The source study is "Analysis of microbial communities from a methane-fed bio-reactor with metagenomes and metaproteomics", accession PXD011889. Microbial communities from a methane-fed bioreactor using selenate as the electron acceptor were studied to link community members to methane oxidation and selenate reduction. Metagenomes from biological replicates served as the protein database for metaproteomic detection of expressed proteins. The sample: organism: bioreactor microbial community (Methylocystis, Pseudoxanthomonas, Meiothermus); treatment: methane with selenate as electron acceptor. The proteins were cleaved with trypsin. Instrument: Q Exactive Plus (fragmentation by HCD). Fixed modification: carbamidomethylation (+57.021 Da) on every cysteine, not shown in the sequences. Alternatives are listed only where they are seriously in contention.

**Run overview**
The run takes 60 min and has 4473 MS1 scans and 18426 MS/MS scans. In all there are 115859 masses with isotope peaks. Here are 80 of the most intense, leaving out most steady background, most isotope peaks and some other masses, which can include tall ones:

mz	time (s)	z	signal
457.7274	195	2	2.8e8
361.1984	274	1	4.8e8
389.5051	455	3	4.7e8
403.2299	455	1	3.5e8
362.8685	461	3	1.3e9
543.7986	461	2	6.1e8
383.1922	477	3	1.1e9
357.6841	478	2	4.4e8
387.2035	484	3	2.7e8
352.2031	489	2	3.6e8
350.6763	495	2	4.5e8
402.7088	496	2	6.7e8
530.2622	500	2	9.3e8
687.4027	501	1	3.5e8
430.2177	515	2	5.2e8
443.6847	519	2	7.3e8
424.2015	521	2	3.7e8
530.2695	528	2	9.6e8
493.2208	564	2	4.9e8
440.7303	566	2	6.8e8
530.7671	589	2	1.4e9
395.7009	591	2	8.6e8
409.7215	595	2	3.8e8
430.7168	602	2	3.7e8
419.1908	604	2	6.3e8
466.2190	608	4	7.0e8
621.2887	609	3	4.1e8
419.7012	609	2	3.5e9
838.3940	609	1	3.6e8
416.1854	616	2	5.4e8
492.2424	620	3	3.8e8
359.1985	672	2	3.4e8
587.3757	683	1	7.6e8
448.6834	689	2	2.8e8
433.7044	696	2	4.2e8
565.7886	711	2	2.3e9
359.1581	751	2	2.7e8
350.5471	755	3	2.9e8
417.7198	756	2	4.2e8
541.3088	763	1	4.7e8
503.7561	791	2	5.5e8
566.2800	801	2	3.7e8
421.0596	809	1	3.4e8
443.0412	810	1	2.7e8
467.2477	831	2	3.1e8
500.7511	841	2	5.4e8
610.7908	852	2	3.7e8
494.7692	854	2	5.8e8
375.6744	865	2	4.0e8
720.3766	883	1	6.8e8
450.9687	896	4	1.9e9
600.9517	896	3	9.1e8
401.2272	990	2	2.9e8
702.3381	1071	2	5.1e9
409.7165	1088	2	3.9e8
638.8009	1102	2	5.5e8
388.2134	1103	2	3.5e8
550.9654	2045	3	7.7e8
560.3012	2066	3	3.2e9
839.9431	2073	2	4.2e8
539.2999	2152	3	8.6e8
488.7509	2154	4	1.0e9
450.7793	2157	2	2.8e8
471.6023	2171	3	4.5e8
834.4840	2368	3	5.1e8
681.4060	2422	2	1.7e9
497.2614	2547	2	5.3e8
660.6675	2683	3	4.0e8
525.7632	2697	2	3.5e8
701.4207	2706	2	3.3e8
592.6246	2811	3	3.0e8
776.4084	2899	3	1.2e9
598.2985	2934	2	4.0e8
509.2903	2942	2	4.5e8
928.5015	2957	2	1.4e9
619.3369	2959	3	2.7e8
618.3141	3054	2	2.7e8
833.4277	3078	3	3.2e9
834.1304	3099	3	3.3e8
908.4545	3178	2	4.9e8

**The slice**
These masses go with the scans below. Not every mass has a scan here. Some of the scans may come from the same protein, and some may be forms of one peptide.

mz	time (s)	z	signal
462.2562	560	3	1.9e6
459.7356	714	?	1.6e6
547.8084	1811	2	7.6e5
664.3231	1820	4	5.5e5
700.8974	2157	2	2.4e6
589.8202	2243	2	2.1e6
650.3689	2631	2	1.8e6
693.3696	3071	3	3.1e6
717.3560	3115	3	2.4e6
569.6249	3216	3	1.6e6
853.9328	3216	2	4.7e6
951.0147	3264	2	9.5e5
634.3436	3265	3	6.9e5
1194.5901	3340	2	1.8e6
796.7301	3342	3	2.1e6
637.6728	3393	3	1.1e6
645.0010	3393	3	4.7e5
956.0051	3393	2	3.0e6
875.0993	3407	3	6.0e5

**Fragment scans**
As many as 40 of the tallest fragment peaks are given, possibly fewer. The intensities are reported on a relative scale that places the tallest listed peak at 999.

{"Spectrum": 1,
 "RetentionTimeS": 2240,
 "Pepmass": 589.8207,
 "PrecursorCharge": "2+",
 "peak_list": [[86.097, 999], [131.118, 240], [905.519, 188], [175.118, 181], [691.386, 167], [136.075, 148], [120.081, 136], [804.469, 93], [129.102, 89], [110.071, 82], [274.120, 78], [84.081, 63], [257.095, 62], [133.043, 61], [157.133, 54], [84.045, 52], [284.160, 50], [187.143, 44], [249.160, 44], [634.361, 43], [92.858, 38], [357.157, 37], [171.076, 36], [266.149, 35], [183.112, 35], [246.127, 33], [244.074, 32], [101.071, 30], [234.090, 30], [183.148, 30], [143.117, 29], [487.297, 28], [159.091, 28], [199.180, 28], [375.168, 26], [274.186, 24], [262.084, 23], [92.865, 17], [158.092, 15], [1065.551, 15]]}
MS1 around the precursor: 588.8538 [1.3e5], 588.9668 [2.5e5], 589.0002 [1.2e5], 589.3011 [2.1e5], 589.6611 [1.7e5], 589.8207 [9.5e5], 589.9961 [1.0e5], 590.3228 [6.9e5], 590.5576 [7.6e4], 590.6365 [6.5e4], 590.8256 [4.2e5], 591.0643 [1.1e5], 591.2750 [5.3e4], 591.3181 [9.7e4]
Ranking: {"LCTLGFNVVR": 0.99}
Protein: Protease (EHO51_00630, A0A3G8M367, Methylocystis rosea)
Fragment annotation: imm. L/I 86.097, imm. F 120.081, imm. C(cam) 133.043, y1-NH3+ 158.092, y1+ 175.118, internal CT-CO 234.090, internal CT-H2O 244.074, a2+ 246.127, internal CT 262.084, b2+ 274.120, y2+ 274.186, b3-H2O+ 357.157, b3+ 375.168, y4+ 487.297, y5+ 634.361, y6+ 691.386, y7+ 804.469, y8+ 905.519, y9+ 1065.551

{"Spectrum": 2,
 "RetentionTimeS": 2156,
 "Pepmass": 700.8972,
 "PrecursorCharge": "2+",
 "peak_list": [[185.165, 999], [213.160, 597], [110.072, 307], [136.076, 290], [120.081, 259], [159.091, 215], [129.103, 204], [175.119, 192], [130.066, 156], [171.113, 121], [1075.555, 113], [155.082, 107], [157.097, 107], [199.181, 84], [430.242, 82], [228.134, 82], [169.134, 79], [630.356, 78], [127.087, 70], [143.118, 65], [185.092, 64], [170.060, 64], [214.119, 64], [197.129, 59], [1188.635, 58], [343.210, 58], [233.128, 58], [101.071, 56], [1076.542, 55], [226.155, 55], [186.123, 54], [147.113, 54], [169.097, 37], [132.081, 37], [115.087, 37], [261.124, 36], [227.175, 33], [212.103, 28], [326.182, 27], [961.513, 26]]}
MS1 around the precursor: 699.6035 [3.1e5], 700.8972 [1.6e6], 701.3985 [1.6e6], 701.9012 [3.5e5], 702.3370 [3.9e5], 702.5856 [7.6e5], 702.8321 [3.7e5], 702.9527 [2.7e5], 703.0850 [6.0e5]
Ranking: {"VIIGGPYASLSPAR": 0.99}
Protein: Radical SAM protein (EHO51_02815, A0A3G8M194, Methylocystis rosea)
Fragment annotation: internal GP-CO 127.087, imm. Y 136.076, internal IG-CO 143.118, internal GP 155.082, internal SP-CO 157.097, internal PA 169.097, internal IG 171.113, y1+ 175.119, internal SP 185.092, a2+ 185.165, internal II-CO 199.181, internal GGP 212.103, b2+ 213.160, internal II 227.175, internal IGG 228.134, internal PY-CO 233.128, internal PY 261.124, y3-NH3+ 326.182, y3+ 343.210, y4+ 430.242, y6+ 630.356, y9+ 961.513, y11+ 1075.555, y12+ 1188.635

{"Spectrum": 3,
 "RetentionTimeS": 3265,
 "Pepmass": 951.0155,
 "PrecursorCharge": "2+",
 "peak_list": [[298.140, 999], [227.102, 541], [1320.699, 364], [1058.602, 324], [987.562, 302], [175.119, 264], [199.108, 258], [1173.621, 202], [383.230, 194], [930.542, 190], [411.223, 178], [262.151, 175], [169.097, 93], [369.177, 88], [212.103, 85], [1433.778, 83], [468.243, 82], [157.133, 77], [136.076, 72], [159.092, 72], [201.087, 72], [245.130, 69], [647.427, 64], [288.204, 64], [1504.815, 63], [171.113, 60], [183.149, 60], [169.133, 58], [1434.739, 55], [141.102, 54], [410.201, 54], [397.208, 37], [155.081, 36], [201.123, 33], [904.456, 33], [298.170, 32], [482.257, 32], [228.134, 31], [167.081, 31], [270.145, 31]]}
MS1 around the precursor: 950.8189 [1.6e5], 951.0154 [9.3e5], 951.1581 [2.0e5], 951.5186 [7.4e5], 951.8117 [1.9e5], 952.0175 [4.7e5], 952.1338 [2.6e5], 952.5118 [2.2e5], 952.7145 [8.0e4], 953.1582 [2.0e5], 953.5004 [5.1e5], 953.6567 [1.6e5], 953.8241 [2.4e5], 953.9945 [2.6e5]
Ranking: {"VAPEAIFDAGPGELFVLR": 0.99}
Protein: Carbonic anhydrase (cynT, A0A9W6GQX0, Methylocystis echinoides)
Fragment annotation: b2+ 171.113, y1+ 175.119, internal GPG 212.103, y2+ 288.204, internal APE 298.140, internal APEA 369.177, b4+ 397.208, internal PEAI 411.223, b5+ 468.243, y5+ 647.427, y8+ 930.542, y9+ 987.562, y10+ 1058.602, y11+ 1173.621, y12+ 1320.699, y13+ 1433.778, y14+ 1504.815

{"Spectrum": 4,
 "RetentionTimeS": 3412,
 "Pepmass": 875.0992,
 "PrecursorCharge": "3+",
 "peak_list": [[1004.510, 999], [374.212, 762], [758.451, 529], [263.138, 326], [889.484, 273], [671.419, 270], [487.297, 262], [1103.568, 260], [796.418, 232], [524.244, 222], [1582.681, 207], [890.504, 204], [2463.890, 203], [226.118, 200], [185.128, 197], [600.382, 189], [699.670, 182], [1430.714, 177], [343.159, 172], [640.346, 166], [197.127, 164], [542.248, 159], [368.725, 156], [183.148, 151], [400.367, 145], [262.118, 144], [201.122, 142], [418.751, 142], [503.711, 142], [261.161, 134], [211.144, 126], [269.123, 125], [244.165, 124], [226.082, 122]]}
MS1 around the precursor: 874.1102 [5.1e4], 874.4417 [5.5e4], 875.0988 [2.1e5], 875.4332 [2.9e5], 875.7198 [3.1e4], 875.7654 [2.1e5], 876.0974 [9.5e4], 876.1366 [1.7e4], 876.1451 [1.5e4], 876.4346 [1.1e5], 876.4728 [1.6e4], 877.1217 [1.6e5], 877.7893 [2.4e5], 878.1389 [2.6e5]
Ranking: {"EAQNVAAMLTTFNEVDMSALIAQR": 0.90}
Protein: Dihydrolipoyllysine-residue succinyltransferase component of 2-oxoglutarate dehydrogenase complex (sucB, A0A9W6GQY9, Methylocystis echinoides)
Fragment annotation: internal AL 185.128, internal FN 262.118, internal NEV 343.159, y3+ 374.212, y4+ 487.297, b5-H2O+ 524.244, b5+ 542.248, y5+ 600.382, y6+ 671.419, y7+ 758.451, y8+ 889.484, y9+ 1004.510, y10+ 1103.568

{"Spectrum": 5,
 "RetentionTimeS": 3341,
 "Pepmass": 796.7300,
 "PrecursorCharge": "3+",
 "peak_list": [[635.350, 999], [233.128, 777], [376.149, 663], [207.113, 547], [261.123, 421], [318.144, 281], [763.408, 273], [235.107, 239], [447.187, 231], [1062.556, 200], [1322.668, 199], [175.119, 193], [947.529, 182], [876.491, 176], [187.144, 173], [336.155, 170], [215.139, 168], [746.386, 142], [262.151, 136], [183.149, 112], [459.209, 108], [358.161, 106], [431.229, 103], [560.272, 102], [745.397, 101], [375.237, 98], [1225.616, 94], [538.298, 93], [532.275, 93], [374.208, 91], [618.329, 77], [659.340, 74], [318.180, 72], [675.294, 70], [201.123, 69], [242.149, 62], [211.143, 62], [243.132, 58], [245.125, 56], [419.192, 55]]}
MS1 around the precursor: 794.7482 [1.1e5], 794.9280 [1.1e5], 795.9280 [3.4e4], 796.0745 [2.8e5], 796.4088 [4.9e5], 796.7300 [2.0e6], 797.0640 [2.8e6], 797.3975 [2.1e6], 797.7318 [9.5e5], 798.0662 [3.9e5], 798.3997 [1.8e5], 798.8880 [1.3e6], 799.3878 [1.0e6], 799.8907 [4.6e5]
Ranking: {"SFTLEDLPYPYDALQPYLSR": 0.99}
Protein: Superoxide dismutase (EHO51_08555, A0A3G8M5B5, Methylocystis rosea)
Fragment annotation: y1+ 175.119, internal LP-CO 183.149, internal TL-CO 187.144, internal LS 201.123, a2+ 207.113, internal LP 211.143, internal TL 215.139, internal PY-CO 233.128, b2+ 235.107, internal LQ 242.149, internal LE 243.132, y2-NH3+ 245.125, internal PY 261.123, y2+ 262.151, b3-H2O+ 318.144, y5++ 318.180, b3+ 336.155, internal LED 358.161, internal LPY 374.208, y3+ 375.237, internal PYD 376.149, b4-H2O+ 431.229, internal PYDA 447.187, internal TLED 459.209, y4+ 538.298, b5-H2O+ 560.272, y5-NH3+ 618.329, y5+ 635.350, b6-H2O+ 675.294, y6-H2O+ 745.397, y6-NH3+ 746.386, y6+ 763.408, y7+ 876.491, y8+ 947.529, y9+ 1062.556, y10+ 1225.616, y11+ 1322.668

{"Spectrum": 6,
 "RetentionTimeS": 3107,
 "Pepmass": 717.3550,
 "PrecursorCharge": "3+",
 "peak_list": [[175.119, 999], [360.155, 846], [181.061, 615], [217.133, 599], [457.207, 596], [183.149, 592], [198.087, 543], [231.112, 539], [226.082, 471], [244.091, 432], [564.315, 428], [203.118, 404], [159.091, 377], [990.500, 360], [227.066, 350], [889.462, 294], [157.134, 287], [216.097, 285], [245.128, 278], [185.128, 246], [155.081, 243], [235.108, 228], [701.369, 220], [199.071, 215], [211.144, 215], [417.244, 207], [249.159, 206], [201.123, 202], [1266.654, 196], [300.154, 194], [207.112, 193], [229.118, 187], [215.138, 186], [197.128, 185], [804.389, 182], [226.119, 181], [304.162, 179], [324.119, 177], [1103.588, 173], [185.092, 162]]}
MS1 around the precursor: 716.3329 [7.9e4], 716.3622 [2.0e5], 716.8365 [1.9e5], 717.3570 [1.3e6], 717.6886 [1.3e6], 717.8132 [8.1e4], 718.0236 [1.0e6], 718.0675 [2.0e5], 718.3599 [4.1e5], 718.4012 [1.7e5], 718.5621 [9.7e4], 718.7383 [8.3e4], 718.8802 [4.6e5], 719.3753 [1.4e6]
Ranking: {"QDPPFDLAYITSTHFLER": 0.99}
Protein: Glutathione synthetase (gshB, A0ABX6EFM7, Methylocystis rosea)
Fragment annotation: y1+ 175.119, a2+ 216.097, b2-H2O+ 226.082, b2-NH3+ 227.066, b2+ 244.091, internal DLA 300.154, y2+ 304.162, b3-NH3+ 324.119, internal PFD 360.155, y3+ 417.244, internal DPPF 457.207, y4+ 564.315, y5+ 701.369, y7+ 889.462, y8+ 990.500, y9+ 1103.588, y10+ 1266.654

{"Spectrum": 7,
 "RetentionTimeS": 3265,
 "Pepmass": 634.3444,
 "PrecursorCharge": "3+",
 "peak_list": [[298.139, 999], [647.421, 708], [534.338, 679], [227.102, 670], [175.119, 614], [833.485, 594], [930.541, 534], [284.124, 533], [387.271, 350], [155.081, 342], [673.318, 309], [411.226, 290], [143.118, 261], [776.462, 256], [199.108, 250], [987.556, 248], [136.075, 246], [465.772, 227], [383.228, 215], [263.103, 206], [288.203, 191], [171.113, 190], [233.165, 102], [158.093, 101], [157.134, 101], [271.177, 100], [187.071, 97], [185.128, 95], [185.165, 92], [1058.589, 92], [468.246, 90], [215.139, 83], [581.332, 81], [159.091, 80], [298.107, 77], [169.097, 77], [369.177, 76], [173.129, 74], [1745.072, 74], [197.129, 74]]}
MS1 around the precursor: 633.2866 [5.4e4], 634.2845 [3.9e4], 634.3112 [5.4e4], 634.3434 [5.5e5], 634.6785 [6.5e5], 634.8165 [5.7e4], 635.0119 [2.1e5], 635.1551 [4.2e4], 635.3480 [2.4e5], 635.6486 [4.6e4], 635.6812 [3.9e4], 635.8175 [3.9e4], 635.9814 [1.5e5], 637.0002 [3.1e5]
The same neutral mass as scan 3, at another charge and at about the same time. Shared peaks include that scan's b2+, b5+, y1+, y2+, y5+, y8+, y9+ and y10+.
Ranking: {"VAPEAIFDAGPGELFVLR": 0.99}
Protein: Carbonic anhydrase (cynT, A0A9W6GQX0, Methylocystis echinoides)
Fragment annotation: a2+ 143.118, internal GP 155.081, internal AI-CO 157.134, y1-NH3+ 158.093, internal AP 169.097, b2+ 171.113, y1+ 175.119, internal AI 185.128, internal DA 187.071, internal PE-CO 199.108, internal PE 227.102, internal FD 263.103, y2-NH3+ 271.177, internal PGE 284.124, y2+ 288.203, internal APE 298.139, internal APEA 369.177, y3+ 387.271, internal PEAI 411.226, y8++ 465.772, b5+ 468.246, y4+ 534.338, b6+ 581.332, y5+ 647.421, internal PEAIFD 673.318, y6+ 776.462, y7+ 833.485, y8+ 930.541, y9+ 987.556, y10+ 1058.589

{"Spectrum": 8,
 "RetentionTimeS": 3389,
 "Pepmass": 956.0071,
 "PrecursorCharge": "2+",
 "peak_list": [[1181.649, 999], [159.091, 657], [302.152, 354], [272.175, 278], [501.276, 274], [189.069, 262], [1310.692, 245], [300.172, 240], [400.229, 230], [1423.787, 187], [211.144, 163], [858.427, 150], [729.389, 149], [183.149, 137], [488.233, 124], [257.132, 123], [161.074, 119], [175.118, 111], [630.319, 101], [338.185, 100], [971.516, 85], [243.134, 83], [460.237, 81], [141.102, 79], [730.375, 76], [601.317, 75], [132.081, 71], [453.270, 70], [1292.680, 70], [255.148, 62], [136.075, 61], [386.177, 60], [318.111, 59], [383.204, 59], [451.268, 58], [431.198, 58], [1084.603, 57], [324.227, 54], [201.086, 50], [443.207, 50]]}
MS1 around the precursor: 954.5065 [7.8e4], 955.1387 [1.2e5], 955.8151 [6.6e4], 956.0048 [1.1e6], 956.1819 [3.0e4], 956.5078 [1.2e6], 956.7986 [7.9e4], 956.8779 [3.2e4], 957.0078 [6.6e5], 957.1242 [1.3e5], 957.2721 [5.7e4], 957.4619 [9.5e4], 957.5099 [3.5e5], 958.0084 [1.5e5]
Ranking: {"GMLWLEPLIEVETPAGR": 0.99}
Protein: Formate dehydrogenase subunit beta (fdsB, A0A9W6LR70, Methylocystis echinoides)
Fragment annotation: imm. W 159.091, a2+ 161.074, y1+ 175.118, internal PL-CO 183.149, b2+ 189.069, internal PL 211.144, internal LE 243.134, internal LW-CO 272.175, internal LW 300.172, b3+ 302.152, internal PLI 324.227, y4-NH3+ 383.204, y4+ 400.229, internal LEPL 453.270, a4+ 460.237, b4+ 488.233, y5+ 501.276, b5+ 601.317, y6+ 630.319, y7+ 729.389, y8+ 858.427, y9+ 971.516, y10+ 1084.603, y11+ 1181.649, y12-H2O+ 1292.680, y12+ 1310.692, y13+ 1423.787

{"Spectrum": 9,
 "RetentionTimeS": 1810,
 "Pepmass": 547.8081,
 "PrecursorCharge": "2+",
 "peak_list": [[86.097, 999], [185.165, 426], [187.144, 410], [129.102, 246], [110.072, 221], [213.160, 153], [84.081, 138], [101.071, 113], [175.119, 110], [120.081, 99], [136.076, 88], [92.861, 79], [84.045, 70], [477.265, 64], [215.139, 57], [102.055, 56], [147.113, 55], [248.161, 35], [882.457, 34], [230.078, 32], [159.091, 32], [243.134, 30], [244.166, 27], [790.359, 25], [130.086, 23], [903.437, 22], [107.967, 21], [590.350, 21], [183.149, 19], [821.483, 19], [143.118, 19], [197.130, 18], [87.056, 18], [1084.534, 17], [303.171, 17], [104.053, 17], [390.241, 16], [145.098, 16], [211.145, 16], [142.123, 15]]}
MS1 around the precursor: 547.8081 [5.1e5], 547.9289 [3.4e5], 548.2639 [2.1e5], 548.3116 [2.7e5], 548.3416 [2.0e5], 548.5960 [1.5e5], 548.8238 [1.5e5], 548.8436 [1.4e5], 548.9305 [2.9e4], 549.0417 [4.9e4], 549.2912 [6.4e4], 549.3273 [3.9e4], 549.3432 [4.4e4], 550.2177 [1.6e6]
Ranking: {"VLEYLSAATK": 0.90}
Protein: Cation transporter (LMG27198_48100, A0A9W6GZ73, Methylocystis echinoides)
Fragment annotation: imm. E-H2O 84.045, imm. K-NH3 84.081, imm. L/I 86.097, imm. E 102.055, y1-H2O+ 129.102, y1-NH3+ 130.086, imm. Y 136.076, y1+ 147.113, a2+ 185.165, b2+ 213.160, internal LE-CO 215.139, internal LE 243.134, y2+ 248.161, y5+ 477.265, y6+ 590.350, y8+ 882.457

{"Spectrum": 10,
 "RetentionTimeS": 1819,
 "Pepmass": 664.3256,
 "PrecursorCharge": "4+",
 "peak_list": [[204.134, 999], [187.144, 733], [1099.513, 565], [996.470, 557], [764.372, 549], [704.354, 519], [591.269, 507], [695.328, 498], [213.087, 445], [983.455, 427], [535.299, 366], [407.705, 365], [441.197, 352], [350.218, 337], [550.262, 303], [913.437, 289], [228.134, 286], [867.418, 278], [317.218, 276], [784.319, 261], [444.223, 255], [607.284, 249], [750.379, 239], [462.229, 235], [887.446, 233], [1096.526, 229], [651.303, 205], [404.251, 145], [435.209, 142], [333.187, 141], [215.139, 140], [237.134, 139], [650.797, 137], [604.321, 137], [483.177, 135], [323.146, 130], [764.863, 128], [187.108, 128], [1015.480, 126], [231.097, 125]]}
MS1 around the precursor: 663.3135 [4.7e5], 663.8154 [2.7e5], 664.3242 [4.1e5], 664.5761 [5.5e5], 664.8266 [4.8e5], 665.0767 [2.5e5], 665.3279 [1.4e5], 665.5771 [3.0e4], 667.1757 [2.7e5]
Ranking: {"LVHGQCFATIGAVSNPDHMNTSIGK": 0.50, "LVHGQCFATLGAVSNPDHMNTSIGK": 0.50}
Mass alone cannot separate the I and L versions.
Protein: Large ribosomal subunit protein uL2 (rplB, A0A9W6GWY5, Methylocystis echinoides)
Fragment annotation, taking the likeliest candidate: y2-NH3+ 187.108, internal TI-CO 187.144, y2+ 204.134, internal PD 213.087, internal TI 215.139, internal GAV 228.134, internal VH 237.134, y3+ 317.218, internal HGQ 323.146, b3+ 350.218, y4+ 404.251, y8++ 444.223, internal HGQC 483.177, b5+ 535.299, y10++ 550.262, y11++ 607.284, y12++ 650.797, y12++ iso1 651.303, b6+ 695.328, y7+ 750.379, y8+ 887.446, b8+ 913.437, b9-H2O+ 996.470, y10+ 1099.513

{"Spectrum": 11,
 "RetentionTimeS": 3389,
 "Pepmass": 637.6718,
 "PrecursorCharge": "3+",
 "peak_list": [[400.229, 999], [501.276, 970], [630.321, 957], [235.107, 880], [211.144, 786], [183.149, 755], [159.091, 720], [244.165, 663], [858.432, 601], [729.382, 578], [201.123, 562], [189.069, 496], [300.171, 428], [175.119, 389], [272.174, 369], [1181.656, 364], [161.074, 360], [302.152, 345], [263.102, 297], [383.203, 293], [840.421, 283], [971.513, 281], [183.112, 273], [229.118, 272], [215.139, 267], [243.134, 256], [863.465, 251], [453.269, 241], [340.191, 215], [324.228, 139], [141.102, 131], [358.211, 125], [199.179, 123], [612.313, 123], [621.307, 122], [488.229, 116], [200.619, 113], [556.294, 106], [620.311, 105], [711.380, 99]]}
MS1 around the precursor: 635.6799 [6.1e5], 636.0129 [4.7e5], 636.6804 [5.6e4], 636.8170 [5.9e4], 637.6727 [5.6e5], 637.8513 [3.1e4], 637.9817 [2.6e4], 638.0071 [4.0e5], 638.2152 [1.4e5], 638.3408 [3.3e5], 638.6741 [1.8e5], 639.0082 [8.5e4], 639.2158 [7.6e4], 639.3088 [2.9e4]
Same neutral mass as scan 8, in a different charge state and at about the same time. Recurring here: that scan's y1+, y4+, y5+, y6+, y7+, y8+, y9+ and y11+.
Ranking: {"GMLWLEPLIEVETPAGR": 0.99}
Protein: Formate dehydrogenase subunit beta (fdsB, A0A9W6LR70, Methylocystis echinoides)
Fragment annotation: imm. W 159.091, a2+ 161.074, y1+ 175.119, internal PL-CO 183.149, b2+ 189.069, y4++ 200.619, internal EV-CO 201.123, internal PL 211.144, internal LE-CO 215.139, internal EV 229.118, internal LE 243.134, internal LW-CO 272.174, internal LW 300.171, b3+ 302.152, internal PLI 324.228, y4-NH3+ 383.203, y4+ 400.229, internal LEPL 453.269, b4+ 488.229, y5+ 501.276, y6-H2O+ 612.313, y6+ 630.321, y7-H2O+ 711.380, y7+ 729.382, y8-H2O+ 840.421, y8+ 858.432, y9+ 971.513, y11+ 1181.656

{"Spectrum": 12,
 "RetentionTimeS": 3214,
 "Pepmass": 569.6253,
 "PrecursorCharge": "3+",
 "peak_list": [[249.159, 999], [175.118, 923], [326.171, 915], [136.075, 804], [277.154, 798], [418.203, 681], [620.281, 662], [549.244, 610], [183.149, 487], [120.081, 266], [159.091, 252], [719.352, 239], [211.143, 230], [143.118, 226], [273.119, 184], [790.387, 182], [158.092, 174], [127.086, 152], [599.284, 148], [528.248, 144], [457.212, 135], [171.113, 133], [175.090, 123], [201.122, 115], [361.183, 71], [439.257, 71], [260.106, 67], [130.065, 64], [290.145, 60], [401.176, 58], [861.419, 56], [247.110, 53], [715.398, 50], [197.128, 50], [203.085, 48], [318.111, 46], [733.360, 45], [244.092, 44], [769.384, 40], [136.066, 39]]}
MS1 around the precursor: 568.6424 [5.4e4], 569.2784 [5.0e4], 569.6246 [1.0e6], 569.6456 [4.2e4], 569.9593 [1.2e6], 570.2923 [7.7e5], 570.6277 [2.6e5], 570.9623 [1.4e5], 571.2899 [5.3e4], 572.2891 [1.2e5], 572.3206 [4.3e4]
Ranking: {"IYIPLDMAAVAMGADR": 0.50, "LYIPLDMAAVAMGADR": 0.50}
Mass alone cannot separate the I and L versions.
Protein: Formate dehydrogenase subunit beta (fdsB, A0A9W6LR70, Methylocystis echinoides)
Fragment annotation, taking the likeliest candidate: imm. Y 136.075, internal AV-CO 143.118, y1-NH3+ 158.092, internal AV 171.113, internal MA-CO 175.090, y1+ 175.118, internal IP-CO 183.149, internal MA 203.085, internal IP 211.143, internal GAD 244.092, a2+ 249.159, internal AMG 260.106, y2-NH3+ 273.119, b2+ 277.154, y2+ 290.145, internal DMA 318.111, internal PLD 326.171, y3+ 361.183, y4-NH3+ 401.176, y4+ 418.203, internal IPLD 439.257, internal PLDM 457.212, internal PLDMA 528.248, y5+ 549.244, internal PLDMAA 599.284, y6+ 620.281, b6+ 715.398, y7+ 719.352, y8+ 790.387, y9+ 861.419

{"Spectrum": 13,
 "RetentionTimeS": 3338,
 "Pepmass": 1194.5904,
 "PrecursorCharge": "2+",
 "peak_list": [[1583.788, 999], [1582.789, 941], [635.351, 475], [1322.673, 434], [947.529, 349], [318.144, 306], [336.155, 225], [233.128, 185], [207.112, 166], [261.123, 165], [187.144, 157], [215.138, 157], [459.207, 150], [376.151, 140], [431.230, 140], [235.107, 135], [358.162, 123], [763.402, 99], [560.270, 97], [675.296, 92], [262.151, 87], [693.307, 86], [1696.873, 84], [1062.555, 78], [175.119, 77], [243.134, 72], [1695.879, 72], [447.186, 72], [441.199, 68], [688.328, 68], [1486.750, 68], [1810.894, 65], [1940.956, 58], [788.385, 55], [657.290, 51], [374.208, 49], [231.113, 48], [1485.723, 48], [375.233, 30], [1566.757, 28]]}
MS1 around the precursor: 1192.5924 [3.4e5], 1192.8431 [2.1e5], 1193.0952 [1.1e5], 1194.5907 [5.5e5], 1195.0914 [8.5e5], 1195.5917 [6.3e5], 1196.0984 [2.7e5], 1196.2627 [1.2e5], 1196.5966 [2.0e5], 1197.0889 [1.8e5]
The same neutral mass as scan 5, at another charge and at about the same time. Recurring here: scan 5's y1+, y2+, y3+, y5+, y6+, y8+, y9+ and y11+.
Ranking: {"SFTLEDLPYPYDALQPYLSR": 0.99}
Protein: Superoxide dismutase (EHO51_08555, A0A3G8M5B5, Methylocystis rosea)
Fragment annotation: y1+ 175.119, internal TL-CO 187.144, a2+ 207.112, internal TL 215.138, internal PY-CO 233.128, b2+ 235.107, internal LE 243.134, internal PY 261.123, y2+ 262.151, b3-H2O+ 318.144, b3+ 336.155, internal LED 358.162, internal LPY 374.208, y3+ 375.233, internal PYD 376.151, b4-H2O+ 431.230, internal PYDA 447.186, internal TLED 459.207, b5-H2O+ 560.270, y5+ 635.351, b6-H2O+ 675.296, internal PYDALQ 688.328, b6+ 693.307, y6+ 763.402, b7-H2O+ 788.385, y8+ 947.529, y9+ 1062.555, y11+ 1322.673, y12+ 1485.723, y13+ 1582.789, y13+ iso1 1583.788, y14+ 1695.879, y14+ iso1 1696.873, y15+ 1810.894

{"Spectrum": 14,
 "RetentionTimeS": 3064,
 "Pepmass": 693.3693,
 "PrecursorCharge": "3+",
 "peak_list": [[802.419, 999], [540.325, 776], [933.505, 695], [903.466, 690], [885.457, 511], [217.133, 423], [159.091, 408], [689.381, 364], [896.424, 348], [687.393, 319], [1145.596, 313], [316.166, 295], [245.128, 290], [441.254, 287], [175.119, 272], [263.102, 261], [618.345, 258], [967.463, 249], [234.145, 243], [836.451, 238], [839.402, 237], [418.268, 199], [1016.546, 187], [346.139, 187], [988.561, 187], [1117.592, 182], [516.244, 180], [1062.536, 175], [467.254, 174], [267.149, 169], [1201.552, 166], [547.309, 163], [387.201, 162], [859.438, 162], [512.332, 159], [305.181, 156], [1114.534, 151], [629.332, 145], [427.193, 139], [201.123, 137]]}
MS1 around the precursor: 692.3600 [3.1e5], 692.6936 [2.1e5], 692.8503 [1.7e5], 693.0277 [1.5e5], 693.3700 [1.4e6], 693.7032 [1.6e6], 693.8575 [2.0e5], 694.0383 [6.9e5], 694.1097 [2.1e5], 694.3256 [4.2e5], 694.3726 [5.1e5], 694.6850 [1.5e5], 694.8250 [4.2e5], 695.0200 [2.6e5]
Ranking: {"RVNAVFDTIEPFAAELASK": 0.99}
Protein: DUF155 domain-containing protein (LMG27198_19570, A0A9W6GU48, Methylocystis echinoides)
Fragment annotation: y4-NH3++ 201.123, internal PF-CO 217.133, y2+ 234.145, internal PF 245.128, internal FD 263.102, y3+ 305.181, internal PFA 316.166, internal PFAA 387.201, y4+ 418.268, b4+ 441.254, y9++ 467.254, a5+ 512.332, internal PFAAE 516.244, b5+ 540.325, y5+ 547.309, y6+ 618.345, internal PFAAEL 629.332, b6+ 687.393, y7+ 689.381, b7+ 802.419, y8+ 836.451, b8-H2O+ 885.457, b8+ 903.466, y9+ 933.505, a9+ 988.561, b9+ 1016.546, y10+ 1062.536, a10+ 1117.592, b10+ 1145.596

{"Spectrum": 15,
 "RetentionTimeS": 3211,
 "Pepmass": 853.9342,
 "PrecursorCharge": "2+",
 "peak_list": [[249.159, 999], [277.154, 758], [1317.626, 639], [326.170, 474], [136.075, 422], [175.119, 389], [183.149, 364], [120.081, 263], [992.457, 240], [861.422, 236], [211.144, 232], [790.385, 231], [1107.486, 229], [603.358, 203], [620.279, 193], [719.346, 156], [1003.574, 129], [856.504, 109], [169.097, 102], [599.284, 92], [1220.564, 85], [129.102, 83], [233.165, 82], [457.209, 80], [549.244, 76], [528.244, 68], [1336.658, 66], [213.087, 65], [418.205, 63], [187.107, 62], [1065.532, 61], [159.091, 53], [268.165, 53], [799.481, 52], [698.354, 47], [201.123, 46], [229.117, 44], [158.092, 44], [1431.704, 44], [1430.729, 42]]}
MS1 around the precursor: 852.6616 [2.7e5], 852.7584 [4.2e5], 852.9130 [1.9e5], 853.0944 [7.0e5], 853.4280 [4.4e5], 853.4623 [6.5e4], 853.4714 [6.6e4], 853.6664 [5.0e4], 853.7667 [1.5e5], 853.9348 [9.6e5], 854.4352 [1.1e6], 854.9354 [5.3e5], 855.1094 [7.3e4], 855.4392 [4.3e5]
Ranking: {"IYIPLDMAAVAMGADR": 0.50, "LYIPLDMAAVAMGADR": 0.50}
Mass alone cannot separate the I and L versions.
Protein: Formate dehydrogenase subunit beta (fdsB, A0A9W6LR70, Methylocystis echinoides)
Fragment annotation, taking the likeliest candidate: imm. Y 136.075, y1-NH3+ 158.092, y1+ 175.119, internal IP-CO 183.149, internal LD-CO 201.123, internal IP 211.144, internal LD 229.117, a2+ 249.159, b2+ 277.154, internal PLD 326.170, y4+ 418.205, internal PLDM 457.209, internal PLDMA 528.244, y5+ 549.244, internal PLDMAA 599.284, y6+ 620.279, y7+ 719.346, y8+ 790.385, y9+ 861.422, y10+ 992.457, y11+ 1107.486, y12+ 1220.564, y13+ 1317.626

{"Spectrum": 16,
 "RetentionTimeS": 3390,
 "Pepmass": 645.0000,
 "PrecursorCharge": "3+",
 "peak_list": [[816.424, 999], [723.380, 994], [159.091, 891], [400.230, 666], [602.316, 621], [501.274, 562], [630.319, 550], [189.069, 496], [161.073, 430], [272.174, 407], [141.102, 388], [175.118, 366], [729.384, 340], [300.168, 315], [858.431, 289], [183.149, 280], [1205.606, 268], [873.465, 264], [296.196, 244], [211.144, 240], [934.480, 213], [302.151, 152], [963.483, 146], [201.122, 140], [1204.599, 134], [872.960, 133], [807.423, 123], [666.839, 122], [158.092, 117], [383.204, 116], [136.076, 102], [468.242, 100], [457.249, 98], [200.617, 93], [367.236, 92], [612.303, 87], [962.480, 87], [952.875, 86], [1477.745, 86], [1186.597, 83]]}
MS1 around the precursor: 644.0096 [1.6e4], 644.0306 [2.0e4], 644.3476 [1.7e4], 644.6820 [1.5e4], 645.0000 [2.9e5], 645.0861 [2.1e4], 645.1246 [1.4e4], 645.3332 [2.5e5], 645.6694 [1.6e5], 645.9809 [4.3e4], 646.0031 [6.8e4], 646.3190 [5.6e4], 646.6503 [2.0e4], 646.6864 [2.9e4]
Against scan 8, the neutral mass is about 21.98 Da heavier. The peaks in common include scan 8's b2+, b3+, y1+, y4+, y5+, y6+, y7+ and y8+.
Ranking: {"GMLWLEPLIEVETPAGR, carrying a sodium ion in place of a proton (+21.982 Da) at an undetermined site": 0.90}
Protein: Formate dehydrogenase subunit beta (fdsB, A0A9W6LR70, Methylocystis echinoides)
Fragment annotation: y1-NH3+ 158.092, imm. W 159.091, a2+ 161.073, y1+ 175.118, internal PL-CO 183.149, b2+ 189.069, y4++ 200.617, internal PL 211.144, internal LW-CO 272.174, internal LW 300.168, b3+ 302.151, y4-NH3+ 383.204, y4+ 400.230, y5+ 501.274, y6-H2O+ 612.303, y6+ 630.319, y12++ 666.839, y13++ 723.380, y7+ 729.384, y14-H2O++ 807.423, y14++ 816.424, y8+ 858.431, y15++ 872.960, y15++ iso1 873.465, a8+ 934.480, b8+ 962.480, b10-H2O+ 1186.597, b10+ 1204.599

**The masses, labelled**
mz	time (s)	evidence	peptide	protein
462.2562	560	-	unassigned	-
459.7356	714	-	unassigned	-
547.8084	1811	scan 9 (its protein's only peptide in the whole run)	VLEYLSAATK	Cation transporter (A0A9W6GZ73) (rests on one peptide)
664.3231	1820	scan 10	LVHGQCFATIGAVSNPDHMNTSIGK (I or L uncertain)	rplB
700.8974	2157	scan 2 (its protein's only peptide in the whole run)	VIIGGPYASLSPAR	Radical SAM protein (A0A3G8M194) (rests on one peptide)
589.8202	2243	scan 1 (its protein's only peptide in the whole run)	LCTLGFNVVR	Protease (A0A3G8M367) (rests on one peptide)
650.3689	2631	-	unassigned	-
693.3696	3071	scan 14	RVNAVFDTIEPFAAELASK	DUF155 domain-containing protein (A0A9W6GU48)
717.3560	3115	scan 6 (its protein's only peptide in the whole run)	QDPPFDLAYITSTHFLER	gshB (rests on one peptide)
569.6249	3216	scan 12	IYIPLDMAAVAMGADR (I or L uncertain)	fdsB
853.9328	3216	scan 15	IYIPLDMAAVAMGADR (I or L uncertain)	fdsB
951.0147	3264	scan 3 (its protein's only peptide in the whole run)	VAPEAIFDAGPGELFVLR	cynT (rests on one peptide)
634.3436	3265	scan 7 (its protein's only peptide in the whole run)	VAPEAIFDAGPGELFVLR	cynT (rests on one peptide)
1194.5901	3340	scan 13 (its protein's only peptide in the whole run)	SFTLEDLPYPYDALQPYLSR	Superoxide dismutase (A0A3G8M5B5) (rests on one peptide)
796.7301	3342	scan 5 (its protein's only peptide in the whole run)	SFTLEDLPYPYDALQPYLSR	Superoxide dismutase (A0A3G8M5B5) (rests on one peptide)
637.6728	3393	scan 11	GMLWLEPLIEVETPAGR	fdsB
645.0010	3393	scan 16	GMLWLEPLIEVETPAGR + a sodium ion in place of a proton (+21.982 Da) (site open)	fdsB
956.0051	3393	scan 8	GMLWLEPLIEVETPAGR	fdsB
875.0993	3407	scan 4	EAQNVAAMLTTFNEVDMSALIAQR	sucB

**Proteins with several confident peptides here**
- Scans 8, 11, 12, 15 and 16: 2 peptides of Formate dehydrogenase subunit beta (fdsB, A0A9W6LR70, Methylocystis echinoides). These scans cover residues 4-19 and 44-60 of its 516 residues.